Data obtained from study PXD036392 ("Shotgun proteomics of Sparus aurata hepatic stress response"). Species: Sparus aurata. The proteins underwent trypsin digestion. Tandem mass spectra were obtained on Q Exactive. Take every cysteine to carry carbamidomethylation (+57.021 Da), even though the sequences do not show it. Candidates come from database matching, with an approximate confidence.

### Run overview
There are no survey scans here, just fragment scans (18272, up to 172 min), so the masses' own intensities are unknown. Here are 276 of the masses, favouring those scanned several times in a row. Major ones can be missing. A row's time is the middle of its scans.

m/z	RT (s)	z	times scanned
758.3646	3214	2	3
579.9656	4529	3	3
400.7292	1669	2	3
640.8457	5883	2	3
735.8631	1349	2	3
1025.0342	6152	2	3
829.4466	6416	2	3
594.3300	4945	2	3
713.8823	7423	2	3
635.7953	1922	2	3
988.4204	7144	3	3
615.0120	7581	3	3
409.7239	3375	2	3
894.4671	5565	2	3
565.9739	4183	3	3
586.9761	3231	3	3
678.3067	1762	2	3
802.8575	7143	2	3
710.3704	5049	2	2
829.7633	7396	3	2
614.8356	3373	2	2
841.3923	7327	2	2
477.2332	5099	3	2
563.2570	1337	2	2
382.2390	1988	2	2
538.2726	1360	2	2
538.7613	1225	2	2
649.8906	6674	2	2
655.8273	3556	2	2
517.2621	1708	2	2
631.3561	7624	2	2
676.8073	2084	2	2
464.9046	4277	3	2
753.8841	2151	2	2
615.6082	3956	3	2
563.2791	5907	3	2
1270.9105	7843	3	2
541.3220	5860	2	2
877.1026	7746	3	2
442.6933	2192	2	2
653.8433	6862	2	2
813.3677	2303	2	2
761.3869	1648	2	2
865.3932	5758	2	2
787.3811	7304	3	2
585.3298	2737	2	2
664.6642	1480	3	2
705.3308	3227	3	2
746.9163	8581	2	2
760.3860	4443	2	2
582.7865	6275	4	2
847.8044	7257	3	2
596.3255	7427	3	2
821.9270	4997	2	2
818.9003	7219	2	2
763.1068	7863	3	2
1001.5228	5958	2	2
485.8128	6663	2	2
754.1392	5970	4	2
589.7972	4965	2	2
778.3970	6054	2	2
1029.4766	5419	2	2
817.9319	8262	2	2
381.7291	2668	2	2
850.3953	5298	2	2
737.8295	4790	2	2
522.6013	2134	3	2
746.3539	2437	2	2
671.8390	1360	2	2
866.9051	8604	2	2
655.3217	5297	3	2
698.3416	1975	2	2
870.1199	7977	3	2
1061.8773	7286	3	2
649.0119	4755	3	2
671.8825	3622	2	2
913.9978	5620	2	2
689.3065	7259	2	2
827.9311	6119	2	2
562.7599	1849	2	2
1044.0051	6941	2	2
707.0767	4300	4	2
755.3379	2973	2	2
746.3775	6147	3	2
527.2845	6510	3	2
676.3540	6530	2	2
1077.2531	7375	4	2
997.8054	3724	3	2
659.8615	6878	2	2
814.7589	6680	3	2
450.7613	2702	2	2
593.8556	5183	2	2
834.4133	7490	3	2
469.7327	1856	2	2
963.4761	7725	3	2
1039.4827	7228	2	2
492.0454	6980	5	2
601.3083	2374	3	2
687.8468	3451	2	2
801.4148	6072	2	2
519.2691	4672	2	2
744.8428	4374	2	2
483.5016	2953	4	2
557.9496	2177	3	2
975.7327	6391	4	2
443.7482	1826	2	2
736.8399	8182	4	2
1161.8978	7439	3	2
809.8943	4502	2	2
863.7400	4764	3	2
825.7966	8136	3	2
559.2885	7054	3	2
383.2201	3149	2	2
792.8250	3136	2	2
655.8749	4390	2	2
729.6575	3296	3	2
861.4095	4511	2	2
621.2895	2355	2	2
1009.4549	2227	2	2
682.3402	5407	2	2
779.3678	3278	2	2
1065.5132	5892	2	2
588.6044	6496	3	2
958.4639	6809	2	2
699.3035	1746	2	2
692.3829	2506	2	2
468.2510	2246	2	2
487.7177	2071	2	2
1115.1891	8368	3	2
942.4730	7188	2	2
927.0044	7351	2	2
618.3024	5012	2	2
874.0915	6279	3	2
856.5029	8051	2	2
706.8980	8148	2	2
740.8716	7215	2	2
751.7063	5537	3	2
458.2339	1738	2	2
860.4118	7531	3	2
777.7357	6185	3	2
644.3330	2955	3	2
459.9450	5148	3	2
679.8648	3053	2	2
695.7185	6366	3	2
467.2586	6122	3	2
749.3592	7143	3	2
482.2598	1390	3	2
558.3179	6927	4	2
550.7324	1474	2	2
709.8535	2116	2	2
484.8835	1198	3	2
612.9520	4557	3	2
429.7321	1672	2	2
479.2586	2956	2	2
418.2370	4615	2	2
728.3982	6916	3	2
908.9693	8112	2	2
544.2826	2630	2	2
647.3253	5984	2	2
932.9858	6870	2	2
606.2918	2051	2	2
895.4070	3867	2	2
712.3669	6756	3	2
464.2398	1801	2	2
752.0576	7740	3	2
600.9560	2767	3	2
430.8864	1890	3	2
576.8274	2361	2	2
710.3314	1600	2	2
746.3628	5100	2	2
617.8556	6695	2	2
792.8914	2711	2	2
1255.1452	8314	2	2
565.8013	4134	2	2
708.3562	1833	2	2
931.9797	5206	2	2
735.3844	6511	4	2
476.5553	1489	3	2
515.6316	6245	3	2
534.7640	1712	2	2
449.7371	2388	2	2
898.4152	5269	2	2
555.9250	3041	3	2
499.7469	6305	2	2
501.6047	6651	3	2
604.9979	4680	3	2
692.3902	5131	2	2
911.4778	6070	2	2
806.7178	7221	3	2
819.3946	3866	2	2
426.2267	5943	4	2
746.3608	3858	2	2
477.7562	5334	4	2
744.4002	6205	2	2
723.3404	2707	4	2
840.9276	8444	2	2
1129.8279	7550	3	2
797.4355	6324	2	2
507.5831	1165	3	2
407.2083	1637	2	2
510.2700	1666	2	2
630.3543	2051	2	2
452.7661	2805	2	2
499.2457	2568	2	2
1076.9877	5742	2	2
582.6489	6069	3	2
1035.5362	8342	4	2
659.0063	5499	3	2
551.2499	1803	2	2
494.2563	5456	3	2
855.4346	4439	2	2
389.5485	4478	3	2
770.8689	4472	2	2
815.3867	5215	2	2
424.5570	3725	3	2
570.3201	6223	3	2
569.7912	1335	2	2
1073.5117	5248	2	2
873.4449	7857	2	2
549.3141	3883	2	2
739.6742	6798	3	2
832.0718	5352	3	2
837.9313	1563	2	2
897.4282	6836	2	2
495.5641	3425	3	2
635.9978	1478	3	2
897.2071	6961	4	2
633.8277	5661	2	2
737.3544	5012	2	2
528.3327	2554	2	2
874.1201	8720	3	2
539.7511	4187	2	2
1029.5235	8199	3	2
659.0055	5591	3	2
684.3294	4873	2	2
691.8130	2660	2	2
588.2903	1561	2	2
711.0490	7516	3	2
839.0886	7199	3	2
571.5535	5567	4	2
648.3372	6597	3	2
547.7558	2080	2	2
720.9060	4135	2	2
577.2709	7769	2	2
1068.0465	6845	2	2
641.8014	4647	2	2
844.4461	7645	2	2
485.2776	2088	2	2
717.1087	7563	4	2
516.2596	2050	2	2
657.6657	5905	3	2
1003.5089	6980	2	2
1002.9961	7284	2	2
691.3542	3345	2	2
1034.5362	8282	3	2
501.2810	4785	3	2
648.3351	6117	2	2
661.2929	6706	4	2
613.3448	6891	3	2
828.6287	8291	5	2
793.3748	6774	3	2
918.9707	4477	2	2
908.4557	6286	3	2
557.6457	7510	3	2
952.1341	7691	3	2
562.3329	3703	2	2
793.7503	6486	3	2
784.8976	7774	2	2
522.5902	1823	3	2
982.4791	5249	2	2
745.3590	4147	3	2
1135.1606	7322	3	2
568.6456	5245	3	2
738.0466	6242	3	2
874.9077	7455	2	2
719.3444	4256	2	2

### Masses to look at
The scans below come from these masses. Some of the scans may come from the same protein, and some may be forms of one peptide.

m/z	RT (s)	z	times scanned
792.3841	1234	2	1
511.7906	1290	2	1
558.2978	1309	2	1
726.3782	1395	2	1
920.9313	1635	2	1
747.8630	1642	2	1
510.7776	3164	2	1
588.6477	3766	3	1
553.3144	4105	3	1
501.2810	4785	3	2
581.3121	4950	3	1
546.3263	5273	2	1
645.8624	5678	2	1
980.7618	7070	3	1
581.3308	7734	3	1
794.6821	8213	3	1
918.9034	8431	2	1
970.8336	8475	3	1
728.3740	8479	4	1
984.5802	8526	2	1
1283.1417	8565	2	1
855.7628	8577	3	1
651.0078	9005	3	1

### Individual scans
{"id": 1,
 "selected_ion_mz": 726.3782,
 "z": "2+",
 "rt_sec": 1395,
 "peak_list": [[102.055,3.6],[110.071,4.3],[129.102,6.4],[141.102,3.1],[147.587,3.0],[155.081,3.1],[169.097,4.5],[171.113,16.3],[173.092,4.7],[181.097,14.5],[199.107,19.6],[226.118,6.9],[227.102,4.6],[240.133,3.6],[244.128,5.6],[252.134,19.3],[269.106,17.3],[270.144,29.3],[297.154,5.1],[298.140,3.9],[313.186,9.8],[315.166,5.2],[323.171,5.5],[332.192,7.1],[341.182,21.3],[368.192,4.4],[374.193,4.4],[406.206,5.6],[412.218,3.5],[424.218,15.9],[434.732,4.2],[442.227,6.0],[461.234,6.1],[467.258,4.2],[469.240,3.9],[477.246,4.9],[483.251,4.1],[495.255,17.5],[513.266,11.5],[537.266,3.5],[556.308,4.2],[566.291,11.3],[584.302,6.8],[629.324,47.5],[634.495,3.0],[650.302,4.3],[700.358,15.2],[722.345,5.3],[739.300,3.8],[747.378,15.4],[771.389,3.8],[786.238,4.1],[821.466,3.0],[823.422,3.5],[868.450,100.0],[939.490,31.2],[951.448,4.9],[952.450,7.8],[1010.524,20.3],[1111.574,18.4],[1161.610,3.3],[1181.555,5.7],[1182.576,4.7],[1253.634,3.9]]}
Potential peptides:
* PTAATAAPAAPAEGGAK (very likely, 90%)
Fragment annotation:
Imm-E: 102.06
y1-H2O: 129.10
int AP-CO: 141.10
int TA-H2O: 155.08
int AP: 169.10
a2: 171.11
int TA: 173.09
b2-H2O: 181.10
b2: 199.11
int TAA-H2O: 226.12
int AAP: 240.13
int TAA: 244.13
b3-H2O: 252.13
b3: 270.14
int PAE: 298.14
a4: 313.19
y4-NH3: 315.17
b4-H2O: 323.17
y4: 332.19
b4: 341.18
b5-H2O: 424.22
y10^2+: 434.73
b5: 442.23
y5: 461.23
b6-H2O: 495.26
b6: 513.27
int PAAPAE: 537.27
a7: 556.31
b7-H2O: 566.29
b7: 584.30
y7: 629.32
y8: 700.36
y9: 771.39
b10: 823.42
y10: 868.45
y11: 939.49
y12: 1010.52
y13: 1111.57
y15: 1253.63

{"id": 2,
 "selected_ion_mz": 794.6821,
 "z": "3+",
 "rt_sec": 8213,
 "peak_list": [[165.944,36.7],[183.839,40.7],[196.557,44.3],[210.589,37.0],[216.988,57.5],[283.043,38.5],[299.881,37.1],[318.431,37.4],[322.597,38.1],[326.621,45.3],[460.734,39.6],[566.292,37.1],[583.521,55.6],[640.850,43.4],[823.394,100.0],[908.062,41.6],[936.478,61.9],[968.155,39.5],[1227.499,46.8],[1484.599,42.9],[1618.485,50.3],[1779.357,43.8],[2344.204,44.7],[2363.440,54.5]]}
Potential peptides:
* NAFACFDEEGTGFIQEDYLR (toss-up, 60%)
Fragment annotation:
y4: 566.29
y6: 823.39
y7: 936.48

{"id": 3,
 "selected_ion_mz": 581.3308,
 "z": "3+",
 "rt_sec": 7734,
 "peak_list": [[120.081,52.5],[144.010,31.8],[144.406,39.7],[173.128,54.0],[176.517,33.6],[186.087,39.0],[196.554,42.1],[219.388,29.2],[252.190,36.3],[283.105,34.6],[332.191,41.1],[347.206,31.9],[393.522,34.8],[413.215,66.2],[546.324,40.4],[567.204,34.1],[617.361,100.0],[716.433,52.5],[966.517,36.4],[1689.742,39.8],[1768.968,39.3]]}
Potential peptides:
* QGNIINVSSLVATIGQK (very likely, 90%)
Fragment annotation:
b2: 186.09
b3-NH3: 283.11
y3: 332.19
b4: 413.22
y5: 546.32
y6: 617.36
y7: 716.43

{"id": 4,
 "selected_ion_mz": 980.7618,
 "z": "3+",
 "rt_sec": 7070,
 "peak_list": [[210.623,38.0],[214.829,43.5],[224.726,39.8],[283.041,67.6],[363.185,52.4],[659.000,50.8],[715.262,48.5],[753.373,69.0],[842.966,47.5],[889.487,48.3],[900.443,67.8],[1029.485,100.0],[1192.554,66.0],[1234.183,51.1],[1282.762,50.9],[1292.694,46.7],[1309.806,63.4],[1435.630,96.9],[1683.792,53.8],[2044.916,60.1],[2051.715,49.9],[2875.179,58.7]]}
Potential peptides:
* NMKPTSFEDEYYDQYEFYNLTDK (very likely, 90%)
Fragment annotation:
y3: 363.19
y6: 753.37
y7: 900.44
y8: 1029.49
y9: 1192.55
y11: 1435.63

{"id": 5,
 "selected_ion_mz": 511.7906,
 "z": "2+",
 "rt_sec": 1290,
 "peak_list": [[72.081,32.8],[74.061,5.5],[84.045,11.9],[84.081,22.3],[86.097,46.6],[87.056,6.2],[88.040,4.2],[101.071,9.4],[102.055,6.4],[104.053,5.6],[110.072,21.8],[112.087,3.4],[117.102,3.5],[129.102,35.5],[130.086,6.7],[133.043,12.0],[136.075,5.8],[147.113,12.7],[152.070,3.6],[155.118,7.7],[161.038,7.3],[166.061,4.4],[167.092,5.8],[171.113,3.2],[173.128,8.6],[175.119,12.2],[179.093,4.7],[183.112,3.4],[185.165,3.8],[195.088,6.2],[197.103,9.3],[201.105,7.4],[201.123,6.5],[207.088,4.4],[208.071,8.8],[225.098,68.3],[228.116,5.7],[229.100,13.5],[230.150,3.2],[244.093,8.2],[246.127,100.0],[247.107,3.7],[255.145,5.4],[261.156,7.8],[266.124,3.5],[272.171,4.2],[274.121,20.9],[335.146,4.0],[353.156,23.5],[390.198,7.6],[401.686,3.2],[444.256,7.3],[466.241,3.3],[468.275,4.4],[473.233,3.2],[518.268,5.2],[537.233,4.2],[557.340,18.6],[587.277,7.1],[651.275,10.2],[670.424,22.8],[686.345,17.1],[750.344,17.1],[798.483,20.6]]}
Potential peptides:
* SHQIIATPR (near certain, 99%)
Fragment annotation:
Imm-T: 74.06
Imm-Q-NH3: 84.05
Imm-L/I: 86.10
Imm-Q: 101.07
Imm-H: 110.07
Imm-R-NH3: 112.09
y1: 175.12
a2: 197.10
b2-H2O: 207.09
b2: 225.10
y2-NH3: 255.15
y2: 272.17
b3-H2O: 335.15
b3: 353.16
y4: 444.26
b4: 466.24
y8^2+: 468.28
y5: 557.34
y6: 670.42
y7: 798.48
Another precursor seems to contribute: CIVNM[+15.9949]EGGK, charge 2, m/z 512.23; its peaks: y1 147.11, y3 261.16, b2 274.12, y4 390.20, y5 537.23, y6 651.28, y7 750.34

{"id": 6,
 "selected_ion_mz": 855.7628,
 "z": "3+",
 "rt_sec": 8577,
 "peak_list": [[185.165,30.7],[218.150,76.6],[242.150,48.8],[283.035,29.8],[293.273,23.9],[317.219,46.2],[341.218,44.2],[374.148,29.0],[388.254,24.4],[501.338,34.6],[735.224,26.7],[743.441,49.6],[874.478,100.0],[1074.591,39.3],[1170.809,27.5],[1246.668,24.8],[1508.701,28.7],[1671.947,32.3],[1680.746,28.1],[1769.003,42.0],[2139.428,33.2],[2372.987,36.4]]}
Potential peptides:
* VLQFMGTSTFSEYTVMNQIAVAK (very likely, 90%)
Fragment annotation:
a2: 185.17
y2: 218.15
int LQ: 242.15
y3: 317.22
b3: 341.22
int MNQ: 374.15
y4: 388.25
y5: 501.34
y7: 743.44
y8: 874.48
y10: 1074.59

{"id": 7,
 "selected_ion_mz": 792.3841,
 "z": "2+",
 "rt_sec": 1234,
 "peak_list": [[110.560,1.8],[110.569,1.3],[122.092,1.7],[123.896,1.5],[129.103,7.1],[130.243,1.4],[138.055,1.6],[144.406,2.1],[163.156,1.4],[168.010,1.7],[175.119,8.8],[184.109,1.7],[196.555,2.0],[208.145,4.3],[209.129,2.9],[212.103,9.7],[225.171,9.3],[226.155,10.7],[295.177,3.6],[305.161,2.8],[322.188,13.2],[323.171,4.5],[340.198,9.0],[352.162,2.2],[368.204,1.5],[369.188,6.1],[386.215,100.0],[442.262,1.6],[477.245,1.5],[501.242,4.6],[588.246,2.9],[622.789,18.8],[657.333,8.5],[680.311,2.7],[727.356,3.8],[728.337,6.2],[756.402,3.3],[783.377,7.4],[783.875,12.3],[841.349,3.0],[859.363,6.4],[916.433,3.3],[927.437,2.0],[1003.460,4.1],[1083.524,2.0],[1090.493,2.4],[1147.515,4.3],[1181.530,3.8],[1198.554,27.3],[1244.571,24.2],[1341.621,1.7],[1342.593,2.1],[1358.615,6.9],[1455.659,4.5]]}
Potential peptides:
* KPNPGSSCVGVDPNR (near certain, 99%)
Fragment annotation:
y1: 175.12
int PN-CO: 184.11
b2-H2O: 208.15
b2-NH3: 209.13
int PN: 212.10
b2: 226.16
b3-H2O: 322.19
b3-NH3: 323.17
b3: 340.20
y3-H2O: 368.20
y3-NH3: 369.19
y3: 386.22
b5-NH3: 477.25
y4: 501.24
int PGSSCV: 588.25
y12^2+: 622.79
y6: 657.33
y14^2+: 728.34
y7: 756.40
prec-H2O^2+: 783.38
prec-NH3^2+: 783.88
y8: 916.43
b9: 927.44
y9: 1003.46
b11: 1083.52
y10: 1090.49
y11: 1147.52
b12-NH3: 1181.53
b12: 1198.55
y12: 1244.57
y13: 1358.62
y14: 1455.66

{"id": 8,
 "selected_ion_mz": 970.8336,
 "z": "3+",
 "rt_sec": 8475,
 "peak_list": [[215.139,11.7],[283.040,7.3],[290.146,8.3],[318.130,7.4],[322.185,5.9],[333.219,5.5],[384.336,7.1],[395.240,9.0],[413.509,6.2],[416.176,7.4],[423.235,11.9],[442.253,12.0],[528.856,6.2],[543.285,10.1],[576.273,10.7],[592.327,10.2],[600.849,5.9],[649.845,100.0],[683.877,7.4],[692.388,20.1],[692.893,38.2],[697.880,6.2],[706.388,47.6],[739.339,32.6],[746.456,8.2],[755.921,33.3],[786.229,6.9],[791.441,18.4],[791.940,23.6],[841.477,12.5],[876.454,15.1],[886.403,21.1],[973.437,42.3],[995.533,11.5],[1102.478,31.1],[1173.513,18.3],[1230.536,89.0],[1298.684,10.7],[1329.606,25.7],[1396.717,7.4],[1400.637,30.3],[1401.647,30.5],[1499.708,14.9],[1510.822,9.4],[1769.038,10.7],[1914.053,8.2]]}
Potential peptides:
* TIAHPLLHSVNDIVAVGAESFYATNDR (near certain, 99%)
Fragment annotation:
b2: 215.14
y2: 290.15
int IAH: 322.19
a4: 395.24
int SVND: 416.18
b4: 423.24
y5: 576.27
b11^2+: 592.33
b12^2+: 649.85
b13-NH3^2+: 697.88
b13^2+: 706.39
y6: 739.34
b7: 746.46
b14^2+: 755.92
b15^2+: 791.44
b15^2+ M+1: 791.94
y7: 886.40
y8: 973.44
y9: 1102.48
y10: 1173.51
y11: 1230.54
b12: 1298.68
y12: 1329.61
y13: 1400.64
y13 M+1: 1401.65
y14: 1499.71
b14: 1510.82

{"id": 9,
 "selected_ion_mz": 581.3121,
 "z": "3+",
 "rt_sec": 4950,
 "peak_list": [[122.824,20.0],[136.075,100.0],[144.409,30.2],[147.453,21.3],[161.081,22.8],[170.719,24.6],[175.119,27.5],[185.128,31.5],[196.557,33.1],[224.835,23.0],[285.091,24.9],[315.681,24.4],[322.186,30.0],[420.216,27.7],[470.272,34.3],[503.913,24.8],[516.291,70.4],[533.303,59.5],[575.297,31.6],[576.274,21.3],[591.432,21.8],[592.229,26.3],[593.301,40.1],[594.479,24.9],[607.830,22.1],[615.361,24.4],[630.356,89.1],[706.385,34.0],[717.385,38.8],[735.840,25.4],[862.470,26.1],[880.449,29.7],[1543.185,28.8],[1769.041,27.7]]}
Potential peptides:
* QHDIVIVGYSPLGTSR (near certain, 99%)
Fragment annotation:
Imm-Y: 136.08
y1: 175.12
y6^2+: 315.68
y4: 420.22
y5: 533.30
b5-H2O: 575.30
b5-NH3: 576.27
b5: 593.30
y6: 630.36
b6: 706.39
y7: 717.39
b8: 862.47
y8: 880.45

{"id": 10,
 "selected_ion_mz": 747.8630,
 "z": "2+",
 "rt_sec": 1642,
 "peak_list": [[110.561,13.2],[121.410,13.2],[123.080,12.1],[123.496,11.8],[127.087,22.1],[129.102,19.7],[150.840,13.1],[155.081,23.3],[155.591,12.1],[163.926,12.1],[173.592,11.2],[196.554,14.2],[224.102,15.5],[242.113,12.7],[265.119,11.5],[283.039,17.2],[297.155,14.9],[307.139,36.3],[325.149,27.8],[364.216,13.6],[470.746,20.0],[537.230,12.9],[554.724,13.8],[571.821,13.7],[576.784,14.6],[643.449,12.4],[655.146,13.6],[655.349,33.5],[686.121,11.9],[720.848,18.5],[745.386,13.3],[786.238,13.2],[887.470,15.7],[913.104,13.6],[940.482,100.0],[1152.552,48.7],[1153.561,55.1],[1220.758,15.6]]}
Potential peptides:
* GPSTPDPSTPAGAPSR (very likely, 90%)
Fragment annotation:
a2: 127.09
b2: 155.08
b3-H2O: 224.10
b3: 242.11
int PAGA: 297.16
b4-H2O: 325.15
y10^2+: 470.75
b6-H2O: 537.23
y12^2+: 576.78
y7: 655.35
y10: 940.48
y12: 1152.55
y12 M+1: 1153.56

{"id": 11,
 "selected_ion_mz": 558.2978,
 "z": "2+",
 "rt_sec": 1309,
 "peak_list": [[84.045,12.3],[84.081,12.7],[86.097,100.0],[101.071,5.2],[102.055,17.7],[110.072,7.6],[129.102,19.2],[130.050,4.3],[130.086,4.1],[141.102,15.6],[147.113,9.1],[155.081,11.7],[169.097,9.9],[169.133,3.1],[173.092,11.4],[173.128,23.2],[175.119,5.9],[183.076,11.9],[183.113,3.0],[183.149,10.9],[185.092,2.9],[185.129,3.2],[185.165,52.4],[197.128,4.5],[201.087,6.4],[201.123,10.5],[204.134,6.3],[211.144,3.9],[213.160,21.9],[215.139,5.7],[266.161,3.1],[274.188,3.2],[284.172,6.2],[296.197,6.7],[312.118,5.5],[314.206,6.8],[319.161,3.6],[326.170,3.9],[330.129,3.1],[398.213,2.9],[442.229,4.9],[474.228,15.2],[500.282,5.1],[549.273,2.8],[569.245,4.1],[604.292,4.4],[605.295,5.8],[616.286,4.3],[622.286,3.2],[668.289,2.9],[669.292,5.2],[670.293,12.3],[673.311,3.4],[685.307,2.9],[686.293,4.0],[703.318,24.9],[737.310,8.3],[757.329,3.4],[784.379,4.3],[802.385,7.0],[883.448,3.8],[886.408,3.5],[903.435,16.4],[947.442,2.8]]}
Potential peptides:
* IVTVSSMNHK (near certain, 99%)
Fragment annotation:
Imm-K-NH3: 84.08
Imm-L/I: 86.10
Imm-H: 110.07
y1-H2O: 129.10
y1-NH3: 130.09
y1: 147.11
int VT-CO: 173.13
int VT-H2O: 183.11
a2: 185.17
int VT: 201.12
b2: 213.16
y2-H2O: 266.16
y2: 284.17
b3-H2O: 296.20
b3: 314.21
y3: 398.21
y5: 616.29
y6-H2O: 685.31
y6-NH3: 686.29
y6: 703.32
y7-H2O: 784.38
y7: 802.39
y8-NH3: 886.41
y8: 903.44

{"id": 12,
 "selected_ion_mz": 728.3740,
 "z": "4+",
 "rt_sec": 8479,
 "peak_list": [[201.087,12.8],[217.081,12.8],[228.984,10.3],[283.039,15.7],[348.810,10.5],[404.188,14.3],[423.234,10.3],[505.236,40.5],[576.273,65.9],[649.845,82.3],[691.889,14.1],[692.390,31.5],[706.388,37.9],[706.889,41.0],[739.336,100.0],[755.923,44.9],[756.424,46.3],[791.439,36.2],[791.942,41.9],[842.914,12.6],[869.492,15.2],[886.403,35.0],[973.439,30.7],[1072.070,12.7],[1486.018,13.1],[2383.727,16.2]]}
Same neutral mass as scan 8, in a different charge state and at about the same time. Recurring here: that scan's b12^2+, b13^2+, b14^2+, b15^2+, y5, y6, y7 and y8.
Potential peptides:
* TIAHPLLHSVNDIVAVGAESFYATNDR (very likely, 90%)
Fragment annotation:
int AE: 201.09
int ES: 217.08
y3: 404.19
b4: 423.23
y4: 505.24
y5: 576.27
b12^2+: 649.85
b13^2+: 706.39
b13^2+ M+1: 706.89
y6: 739.34
b14^2+: 755.92
b14^2+ M+1: 756.42
b15^2+: 791.44
b15^2+ M+1: 791.94
b17^2+: 869.49
y7: 886.40
y8: 973.44

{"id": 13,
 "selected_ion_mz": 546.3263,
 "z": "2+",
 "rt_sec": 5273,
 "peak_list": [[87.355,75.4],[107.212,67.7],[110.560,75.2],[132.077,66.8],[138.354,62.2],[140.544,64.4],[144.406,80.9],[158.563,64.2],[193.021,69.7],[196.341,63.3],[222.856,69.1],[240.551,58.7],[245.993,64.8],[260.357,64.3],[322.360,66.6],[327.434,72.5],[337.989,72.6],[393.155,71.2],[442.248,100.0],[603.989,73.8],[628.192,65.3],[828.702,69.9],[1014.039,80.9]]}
Potential peptides:
* RWVSLRFK (toss-up, 60%)
Fragment annotation:
b3: 442.25

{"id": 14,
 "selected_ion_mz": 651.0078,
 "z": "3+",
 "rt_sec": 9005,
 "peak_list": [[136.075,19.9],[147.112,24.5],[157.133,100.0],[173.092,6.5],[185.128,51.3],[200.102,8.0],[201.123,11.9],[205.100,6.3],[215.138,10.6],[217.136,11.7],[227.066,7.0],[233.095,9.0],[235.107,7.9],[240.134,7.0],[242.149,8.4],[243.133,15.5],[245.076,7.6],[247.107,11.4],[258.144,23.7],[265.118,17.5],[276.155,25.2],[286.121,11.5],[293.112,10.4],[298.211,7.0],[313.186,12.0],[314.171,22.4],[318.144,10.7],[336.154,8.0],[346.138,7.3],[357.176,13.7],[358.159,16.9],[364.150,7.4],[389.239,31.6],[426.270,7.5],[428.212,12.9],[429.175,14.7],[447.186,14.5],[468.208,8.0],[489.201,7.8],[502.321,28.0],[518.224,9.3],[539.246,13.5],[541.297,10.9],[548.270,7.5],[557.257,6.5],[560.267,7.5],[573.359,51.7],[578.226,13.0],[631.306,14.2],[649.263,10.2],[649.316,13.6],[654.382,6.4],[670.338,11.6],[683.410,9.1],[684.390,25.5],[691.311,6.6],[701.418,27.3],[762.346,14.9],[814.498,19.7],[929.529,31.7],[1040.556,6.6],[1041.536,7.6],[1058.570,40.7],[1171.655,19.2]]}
Potential peptides:
* AIEYATMIEDLQALLEK (near certain, 99%)
Fragment annotation:
Imm-Y: 136.08
y1: 147.11
a2: 157.13
int AT: 173.09
b2: 185.13
int QA: 200.10
int TM-CO: 205.10
int IE-CO: 215.14
int ED-H2O: 227.07
int TM: 233.10
int YA: 235.11
int LQ: 242.15
int IE: 243.13
int ED: 245.08
y2-H2O: 258.14
int EY-CO: 265.12
y2: 276.16
int EY: 293.11
int ALL: 298.21
int LQA: 313.19
b3: 314.17
int YAT-H2O: 318.14
int YAT: 336.15
int EYA-H2O: 346.14
int DLQ: 357.18
int IED: 358.16
int EYA: 364.15
y3: 389.24
int LQAL: 426.27
int DLQA: 428.21
int MIED: 489.20
y4: 502.32
b5: 548.27
y5: 573.36
b6-H2O: 631.31
b6: 649.32
y6-H2O: 683.41
y6-NH3: 684.39
y6: 701.42
b7-H2O: 762.35
y7: 814.50
y8: 929.53
y9-H2O: 1040.56
y9-NH3: 1041.54
y9: 1058.57
y10: 1171.66

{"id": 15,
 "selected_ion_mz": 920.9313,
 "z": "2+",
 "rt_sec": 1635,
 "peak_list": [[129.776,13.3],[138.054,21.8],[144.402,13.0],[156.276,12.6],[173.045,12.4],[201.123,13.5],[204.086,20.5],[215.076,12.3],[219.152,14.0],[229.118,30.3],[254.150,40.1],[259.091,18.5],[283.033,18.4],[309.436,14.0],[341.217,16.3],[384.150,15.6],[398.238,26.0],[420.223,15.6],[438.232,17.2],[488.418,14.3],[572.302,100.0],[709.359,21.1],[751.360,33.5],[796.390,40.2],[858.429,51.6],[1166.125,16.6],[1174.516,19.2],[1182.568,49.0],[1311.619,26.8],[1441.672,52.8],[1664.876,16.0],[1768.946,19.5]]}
Potential peptides:
* ATVEEEGTDISHPAQEK (very likely, 90%)
Fragment annotation:
b3-H2O: 254.15
y5: 572.30
y6: 709.36
y7: 796.39
y11: 1182.57
y12: 1311.62

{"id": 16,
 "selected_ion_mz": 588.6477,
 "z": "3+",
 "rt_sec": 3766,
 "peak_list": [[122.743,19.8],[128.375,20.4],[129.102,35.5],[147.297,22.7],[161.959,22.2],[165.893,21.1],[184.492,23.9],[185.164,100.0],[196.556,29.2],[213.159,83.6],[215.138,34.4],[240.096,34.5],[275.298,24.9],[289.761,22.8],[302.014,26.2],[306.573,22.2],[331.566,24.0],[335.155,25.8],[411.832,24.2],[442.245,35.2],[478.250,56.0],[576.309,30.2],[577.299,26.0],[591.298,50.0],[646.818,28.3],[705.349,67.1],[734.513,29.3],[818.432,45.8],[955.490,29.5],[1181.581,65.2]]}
Potential peptides:
* LVLEQPEHLETAATGR (very likely, 90%)
Fragment annotation:
a2: 185.16
b2: 213.16
y9^2+: 478.25
y6: 576.31
y11^2+: 591.30
y12-NH3^2+: 646.82
y7: 705.35
y8: 818.43
y9: 955.49
y11: 1181.58

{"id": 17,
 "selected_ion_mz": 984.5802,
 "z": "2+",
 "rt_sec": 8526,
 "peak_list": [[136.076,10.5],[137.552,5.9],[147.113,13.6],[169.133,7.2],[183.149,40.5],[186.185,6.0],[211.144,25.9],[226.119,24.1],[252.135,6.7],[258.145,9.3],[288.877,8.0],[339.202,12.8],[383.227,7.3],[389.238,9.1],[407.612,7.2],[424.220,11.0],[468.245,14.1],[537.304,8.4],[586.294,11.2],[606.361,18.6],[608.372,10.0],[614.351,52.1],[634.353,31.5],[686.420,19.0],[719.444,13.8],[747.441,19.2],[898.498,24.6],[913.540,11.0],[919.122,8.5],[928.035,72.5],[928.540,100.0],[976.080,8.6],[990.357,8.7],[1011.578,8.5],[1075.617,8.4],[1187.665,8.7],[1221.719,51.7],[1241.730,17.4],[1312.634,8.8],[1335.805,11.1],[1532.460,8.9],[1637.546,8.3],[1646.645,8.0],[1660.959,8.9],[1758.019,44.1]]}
Potential peptides:
* LPPGPTALPLIGNLPQLEK (near certain, 99%)
Fragment annotation:
y1: 147.11
a2: 183.15
b2: 211.14
int PQ: 226.12
int PPG: 252.14
y2-H2O: 258.15
int LPQ: 339.20
int PTAL: 383.23
y3: 389.24
int PGPTA: 424.22
int PQLE: 468.25
int PGPTAL: 537.30
a7: 606.36
int PLIGNL: 608.37
y5: 614.35
b7: 634.35
a8: 719.44
b8: 747.44
y8: 898.50
y18^2+: 928.04
y18^2+ M+1: 928.54
y9: 1011.58
y11: 1221.72
b13: 1241.73
y16: 1660.96
y17: 1758.02

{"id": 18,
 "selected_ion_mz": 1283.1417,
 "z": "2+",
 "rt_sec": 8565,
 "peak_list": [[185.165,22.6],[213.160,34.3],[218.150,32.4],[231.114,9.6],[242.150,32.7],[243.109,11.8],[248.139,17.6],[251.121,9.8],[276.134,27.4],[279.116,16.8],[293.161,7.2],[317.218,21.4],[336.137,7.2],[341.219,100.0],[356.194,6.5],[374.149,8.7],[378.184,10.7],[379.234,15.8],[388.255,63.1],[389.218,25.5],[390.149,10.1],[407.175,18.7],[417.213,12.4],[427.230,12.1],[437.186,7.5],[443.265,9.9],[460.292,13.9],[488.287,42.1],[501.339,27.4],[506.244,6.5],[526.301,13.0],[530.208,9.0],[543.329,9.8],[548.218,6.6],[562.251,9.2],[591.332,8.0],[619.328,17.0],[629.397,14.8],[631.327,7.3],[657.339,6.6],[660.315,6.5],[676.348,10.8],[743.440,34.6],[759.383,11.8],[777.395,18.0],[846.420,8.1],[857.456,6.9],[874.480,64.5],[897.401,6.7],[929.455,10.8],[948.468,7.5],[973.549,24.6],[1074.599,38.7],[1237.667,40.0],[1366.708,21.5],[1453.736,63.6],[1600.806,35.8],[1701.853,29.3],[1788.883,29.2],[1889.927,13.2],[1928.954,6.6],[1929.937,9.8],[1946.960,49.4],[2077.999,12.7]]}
Same neutral mass as scan 6, at another charge and at about the same time. Shared peaks include that scan's b3, y2, y3, y4, y5, y7, y8 and y10.
Potential peptides:
* VLQFMGTSTFSEYTVMNQIAVAK (near certain, 99%)
Fragment annotation:
a2: 185.17
b2: 213.16
y2: 218.15
int VM: 231.11
int LQ: 242.15
int NQ: 243.11
int QF-CO: 248.14
int FM-CO: 251.12
int QF: 276.13
int FM: 279.12
y3: 317.22
int FMG: 336.14
b3: 341.22
int NQI: 356.19
int MNQ: 374.15
y4: 388.26
int LQF: 389.22
int QFM: 407.18
int NQIA: 427.23
int FMGT: 437.19
a4: 460.29
b4: 488.29
y5: 501.34
a5: 591.33
b5: 619.33
y6: 629.40
b6: 676.35
y7: 743.44
b7-H2O: 759.38
b7: 777.40
b8-H2O: 846.42
y8-NH3: 857.46
y8: 874.48
y9: 973.55
y10: 1074.60
y11: 1237.67
y12: 1366.71
y13: 1453.74
y14: 1600.81
y15: 1701.85
y16: 1788.88
y17: 1889.93
y18-H2O: 1928.95
y18-NH3: 1929.94
y18: 1946.96
y19: 2078.00

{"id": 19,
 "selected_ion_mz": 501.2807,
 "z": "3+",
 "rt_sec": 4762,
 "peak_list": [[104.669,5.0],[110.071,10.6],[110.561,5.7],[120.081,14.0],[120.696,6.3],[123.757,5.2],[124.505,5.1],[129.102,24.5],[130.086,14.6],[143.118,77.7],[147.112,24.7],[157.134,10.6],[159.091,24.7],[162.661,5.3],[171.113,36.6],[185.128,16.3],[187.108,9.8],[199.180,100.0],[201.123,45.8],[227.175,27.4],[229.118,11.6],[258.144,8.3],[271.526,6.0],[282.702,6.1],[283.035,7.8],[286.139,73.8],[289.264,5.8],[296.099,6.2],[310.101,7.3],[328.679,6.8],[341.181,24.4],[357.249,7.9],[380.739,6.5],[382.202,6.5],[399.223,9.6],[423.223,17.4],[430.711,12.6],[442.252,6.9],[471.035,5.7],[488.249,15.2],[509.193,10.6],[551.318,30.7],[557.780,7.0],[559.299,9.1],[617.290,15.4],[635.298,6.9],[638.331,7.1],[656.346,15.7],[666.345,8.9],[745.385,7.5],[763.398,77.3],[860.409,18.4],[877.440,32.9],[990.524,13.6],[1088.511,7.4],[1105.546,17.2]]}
Potential peptides:
* IIAVDINPDKFEK (near certain, 99%)
Fragment annotation:
Imm-F: 120.08
y1-H2O: 129.10
y1-NH3: 130.09
int AV-CO: 143.12
y1: 147.11
int IA-CO: 157.13
int AV: 171.11
int IA: 185.13
a2: 199.18
int DI-CO: 201.12
b2: 227.18
int DI: 229.12
y2-H2O: 258.14
int AVD: 286.14
int PDK: 341.18
y6^2+: 382.20
int IAVD: 399.22
y3: 423.22
y7-NH3^2+: 430.71
int PDKF: 488.25
y4: 551.32
int PDKFE: 617.29
y11^2+: 638.33
y5: 666.35
y6-H2O: 745.39
y6: 763.40
y7-NH3: 860.41
y7: 877.44
y8: 990.52
y9: 1105.55

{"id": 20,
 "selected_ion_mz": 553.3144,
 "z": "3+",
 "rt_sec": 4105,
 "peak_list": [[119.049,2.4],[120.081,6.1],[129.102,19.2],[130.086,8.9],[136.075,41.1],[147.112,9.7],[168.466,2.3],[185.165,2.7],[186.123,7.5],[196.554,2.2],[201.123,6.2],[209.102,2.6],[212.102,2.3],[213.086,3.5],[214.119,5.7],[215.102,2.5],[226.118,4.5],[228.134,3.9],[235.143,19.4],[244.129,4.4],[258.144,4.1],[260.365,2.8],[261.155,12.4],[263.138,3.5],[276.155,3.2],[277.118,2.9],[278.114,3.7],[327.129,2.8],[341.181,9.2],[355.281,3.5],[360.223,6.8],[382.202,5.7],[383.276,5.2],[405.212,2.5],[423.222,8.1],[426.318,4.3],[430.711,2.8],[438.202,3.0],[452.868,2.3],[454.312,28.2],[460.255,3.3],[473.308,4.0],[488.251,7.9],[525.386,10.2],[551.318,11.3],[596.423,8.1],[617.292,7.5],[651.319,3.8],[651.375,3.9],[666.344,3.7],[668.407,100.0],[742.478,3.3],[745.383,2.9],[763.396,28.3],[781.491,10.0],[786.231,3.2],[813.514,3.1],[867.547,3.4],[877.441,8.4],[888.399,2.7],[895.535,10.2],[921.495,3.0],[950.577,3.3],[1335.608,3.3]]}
Against scan 19, this peptide measures about 156.10 Da heavier. Recurring here: that scan's y1, y3, y4, y5, y6, y6^2+ and y7. Shifted by that mass: that scan's b2 to 383.28 (b3 here).
Potential peptides:
* RIIAVDINPDKFEK (near certain, 99%)
Fragment annotation:
Imm-F: 120.08
y1-H2O: 129.10
y1-NH3: 130.09
y1: 147.11
int NP: 212.10
int PD: 213.09
int VD: 215.10
int IN: 228.13
int DK: 244.13
y2-H2O: 258.14
y2: 276.16
int FE: 277.12
int NPD: 327.13
int PDK: 341.18
a3: 355.28
y6^2+: 382.20
b3: 383.28
y3-H2O: 405.21
y3: 423.22
a4: 426.32
y7-NH3^2+: 430.71
b4: 454.31
int PDKF: 488.25
y4: 551.32
int PDKFE: 617.29
b6-NH3: 651.38
y5: 666.34
b6: 668.41
y6-H2O: 745.38
y6: 763.40
b7: 781.49
y7: 877.44
b8: 895.54

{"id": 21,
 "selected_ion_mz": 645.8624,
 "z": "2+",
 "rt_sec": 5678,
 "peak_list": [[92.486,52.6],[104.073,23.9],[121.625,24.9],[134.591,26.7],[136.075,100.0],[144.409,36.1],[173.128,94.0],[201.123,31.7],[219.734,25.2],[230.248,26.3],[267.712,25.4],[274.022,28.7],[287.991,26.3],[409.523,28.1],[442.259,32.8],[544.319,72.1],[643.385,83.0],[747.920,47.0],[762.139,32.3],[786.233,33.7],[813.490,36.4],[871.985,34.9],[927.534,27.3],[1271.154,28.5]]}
Potential peptides:
* SLYNGLVAGLQR (very likely, 90%)
Fragment annotation:
Imm-Y: 136.08
a2: 173.13
b2: 201.12
y5: 544.32
y6: 643.39
y8: 813.49
y9: 927.53

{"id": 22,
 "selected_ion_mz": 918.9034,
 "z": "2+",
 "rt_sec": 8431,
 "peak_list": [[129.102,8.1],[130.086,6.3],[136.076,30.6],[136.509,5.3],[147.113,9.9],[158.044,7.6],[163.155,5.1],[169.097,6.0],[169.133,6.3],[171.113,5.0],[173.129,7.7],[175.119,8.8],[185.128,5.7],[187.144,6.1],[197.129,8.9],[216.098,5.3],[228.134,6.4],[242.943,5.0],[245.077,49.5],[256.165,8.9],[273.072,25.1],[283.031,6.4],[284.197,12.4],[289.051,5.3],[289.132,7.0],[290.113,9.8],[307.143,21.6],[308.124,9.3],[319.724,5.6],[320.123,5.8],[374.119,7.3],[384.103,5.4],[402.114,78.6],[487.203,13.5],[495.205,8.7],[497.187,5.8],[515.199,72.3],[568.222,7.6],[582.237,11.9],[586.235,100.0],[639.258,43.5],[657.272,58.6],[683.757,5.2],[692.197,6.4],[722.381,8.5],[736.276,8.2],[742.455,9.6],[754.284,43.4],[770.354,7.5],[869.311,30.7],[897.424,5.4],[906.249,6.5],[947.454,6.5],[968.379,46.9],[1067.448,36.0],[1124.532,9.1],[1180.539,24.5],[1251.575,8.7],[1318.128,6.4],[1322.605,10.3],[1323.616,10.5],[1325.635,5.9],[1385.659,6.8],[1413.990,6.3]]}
Potential peptides: no confident match

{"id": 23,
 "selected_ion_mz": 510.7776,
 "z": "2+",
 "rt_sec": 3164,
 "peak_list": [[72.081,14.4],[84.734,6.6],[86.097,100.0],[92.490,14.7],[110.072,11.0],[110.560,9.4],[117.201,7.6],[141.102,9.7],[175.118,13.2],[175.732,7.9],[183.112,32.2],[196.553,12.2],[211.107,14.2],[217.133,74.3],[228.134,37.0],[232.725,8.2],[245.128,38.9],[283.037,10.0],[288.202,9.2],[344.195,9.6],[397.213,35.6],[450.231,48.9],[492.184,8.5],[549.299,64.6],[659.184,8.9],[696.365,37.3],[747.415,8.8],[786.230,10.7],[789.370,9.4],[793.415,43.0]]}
Potential peptides:
* LNPFVTSSR (near certain, 99%)
Fragment annotation:
Imm-V: 72.08
Imm-L/I: 86.10
y1: 175.12
b2-NH3: 211.11
int PF-CO: 217.13
b2: 228.13
int PF: 245.13
int PFV: 344.20
y7^2+: 397.21
y4: 450.23
y5: 549.30
y6: 696.37
y7: 793.42

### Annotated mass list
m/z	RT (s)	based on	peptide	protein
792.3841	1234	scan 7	KPNPGSSCVGVDPNR	CPA1
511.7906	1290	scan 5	SHQIIATPR	a variant or close relative of Cytochrome P450, family 2, subfamily Y, polypeptide 3 (A0A671WT51)
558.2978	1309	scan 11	IVTVSSMNHK	Zgc:64106 (A0A671U413)
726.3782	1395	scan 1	PTAATAAPAAPAEGGAK	-
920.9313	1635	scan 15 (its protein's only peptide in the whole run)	ATVEEEGTDISHPAQEK	Uncharacterized protein (A0A671UC62) (rests on one peptide)
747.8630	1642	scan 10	GPSTPDPSTPAGAPSR	CLPTM1
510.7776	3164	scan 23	LNPFVTSSR	RPL26L1
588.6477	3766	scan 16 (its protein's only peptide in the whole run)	LVLEQPEHLETAATGR	BTD (rests on one peptide)
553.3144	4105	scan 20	RIIAVDINPDKFEK	Alcohol dehydrogenase 1 (A0A671WN04)
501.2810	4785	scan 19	IIAVDINPDKFEK	Alcohol dehydrogenase 1 (A0A671WN04)
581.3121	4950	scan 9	QHDIVIVGYSPLGTSR	NADP-dependent oxidoreductase domain-containing protein (A0A671V8K8)
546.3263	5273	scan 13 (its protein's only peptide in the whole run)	RWVSLRFK (uncertain)	Uncharacterized protein (A0A671WUD4), if the peptide is right (rests on one peptide)
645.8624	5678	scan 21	SLYNGLVAGLQR	UCP1
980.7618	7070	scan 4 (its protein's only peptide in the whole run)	NMKPTSFEDEYYDQYEFYNLTDK	nupr1b (rests on one peptide)
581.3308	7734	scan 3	QGNIINVSSLVATIGQK	HSD17B14
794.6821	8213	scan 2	NAFACFDEEGTGFIQEDYLR (uncertain)	myl12.1, if the peptide is right
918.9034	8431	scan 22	unlabelled	-
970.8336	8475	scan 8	TIAHPLLHSVNDIVAVGAESFYATNDR	Paraoxonase (A0A671TVX3)
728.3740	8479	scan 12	TIAHPLLHSVNDIVAVGAESFYATNDR	Paraoxonase (A0A671TVX3)
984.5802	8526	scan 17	LPPGPTALPLIGNLPQLEK	Cytochrome P450, family 2, subfamily Y, polypeptide 3 (A0A671WT51)
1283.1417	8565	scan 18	VLQFMGTSTFSEYTVMNQIAVAK	Alcohol dehydrogenase 1 (A0A671WN04)
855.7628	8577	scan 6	VLQFMGTSTFSEYTVMNQIAVAK	Alcohol dehydrogenase 1 (A0A671WN04)
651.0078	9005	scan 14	AIEYATMIEDLQALLEK	CPA1

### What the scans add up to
- Scans 5 and 17: 2 peptides of Cytochrome P450, family 2, subfamily Y, polypeptide 3 (LOC115575969, A0A671WT51) or of its close relatives.
- Scans 6, 18, 19 and 20: 3 peptides of Alcohol dehydrogenase 1 (LOC115566466, A0A671WN04). These scans cover residues 139-161 and 220-233 of its 398 residues.
- Scans 7 and 14: 2 peptides of Carboxypeptidase A1 (CPA1, A0A671V097). These scans cover residues 95-111 and 254-268 of its 432 residues.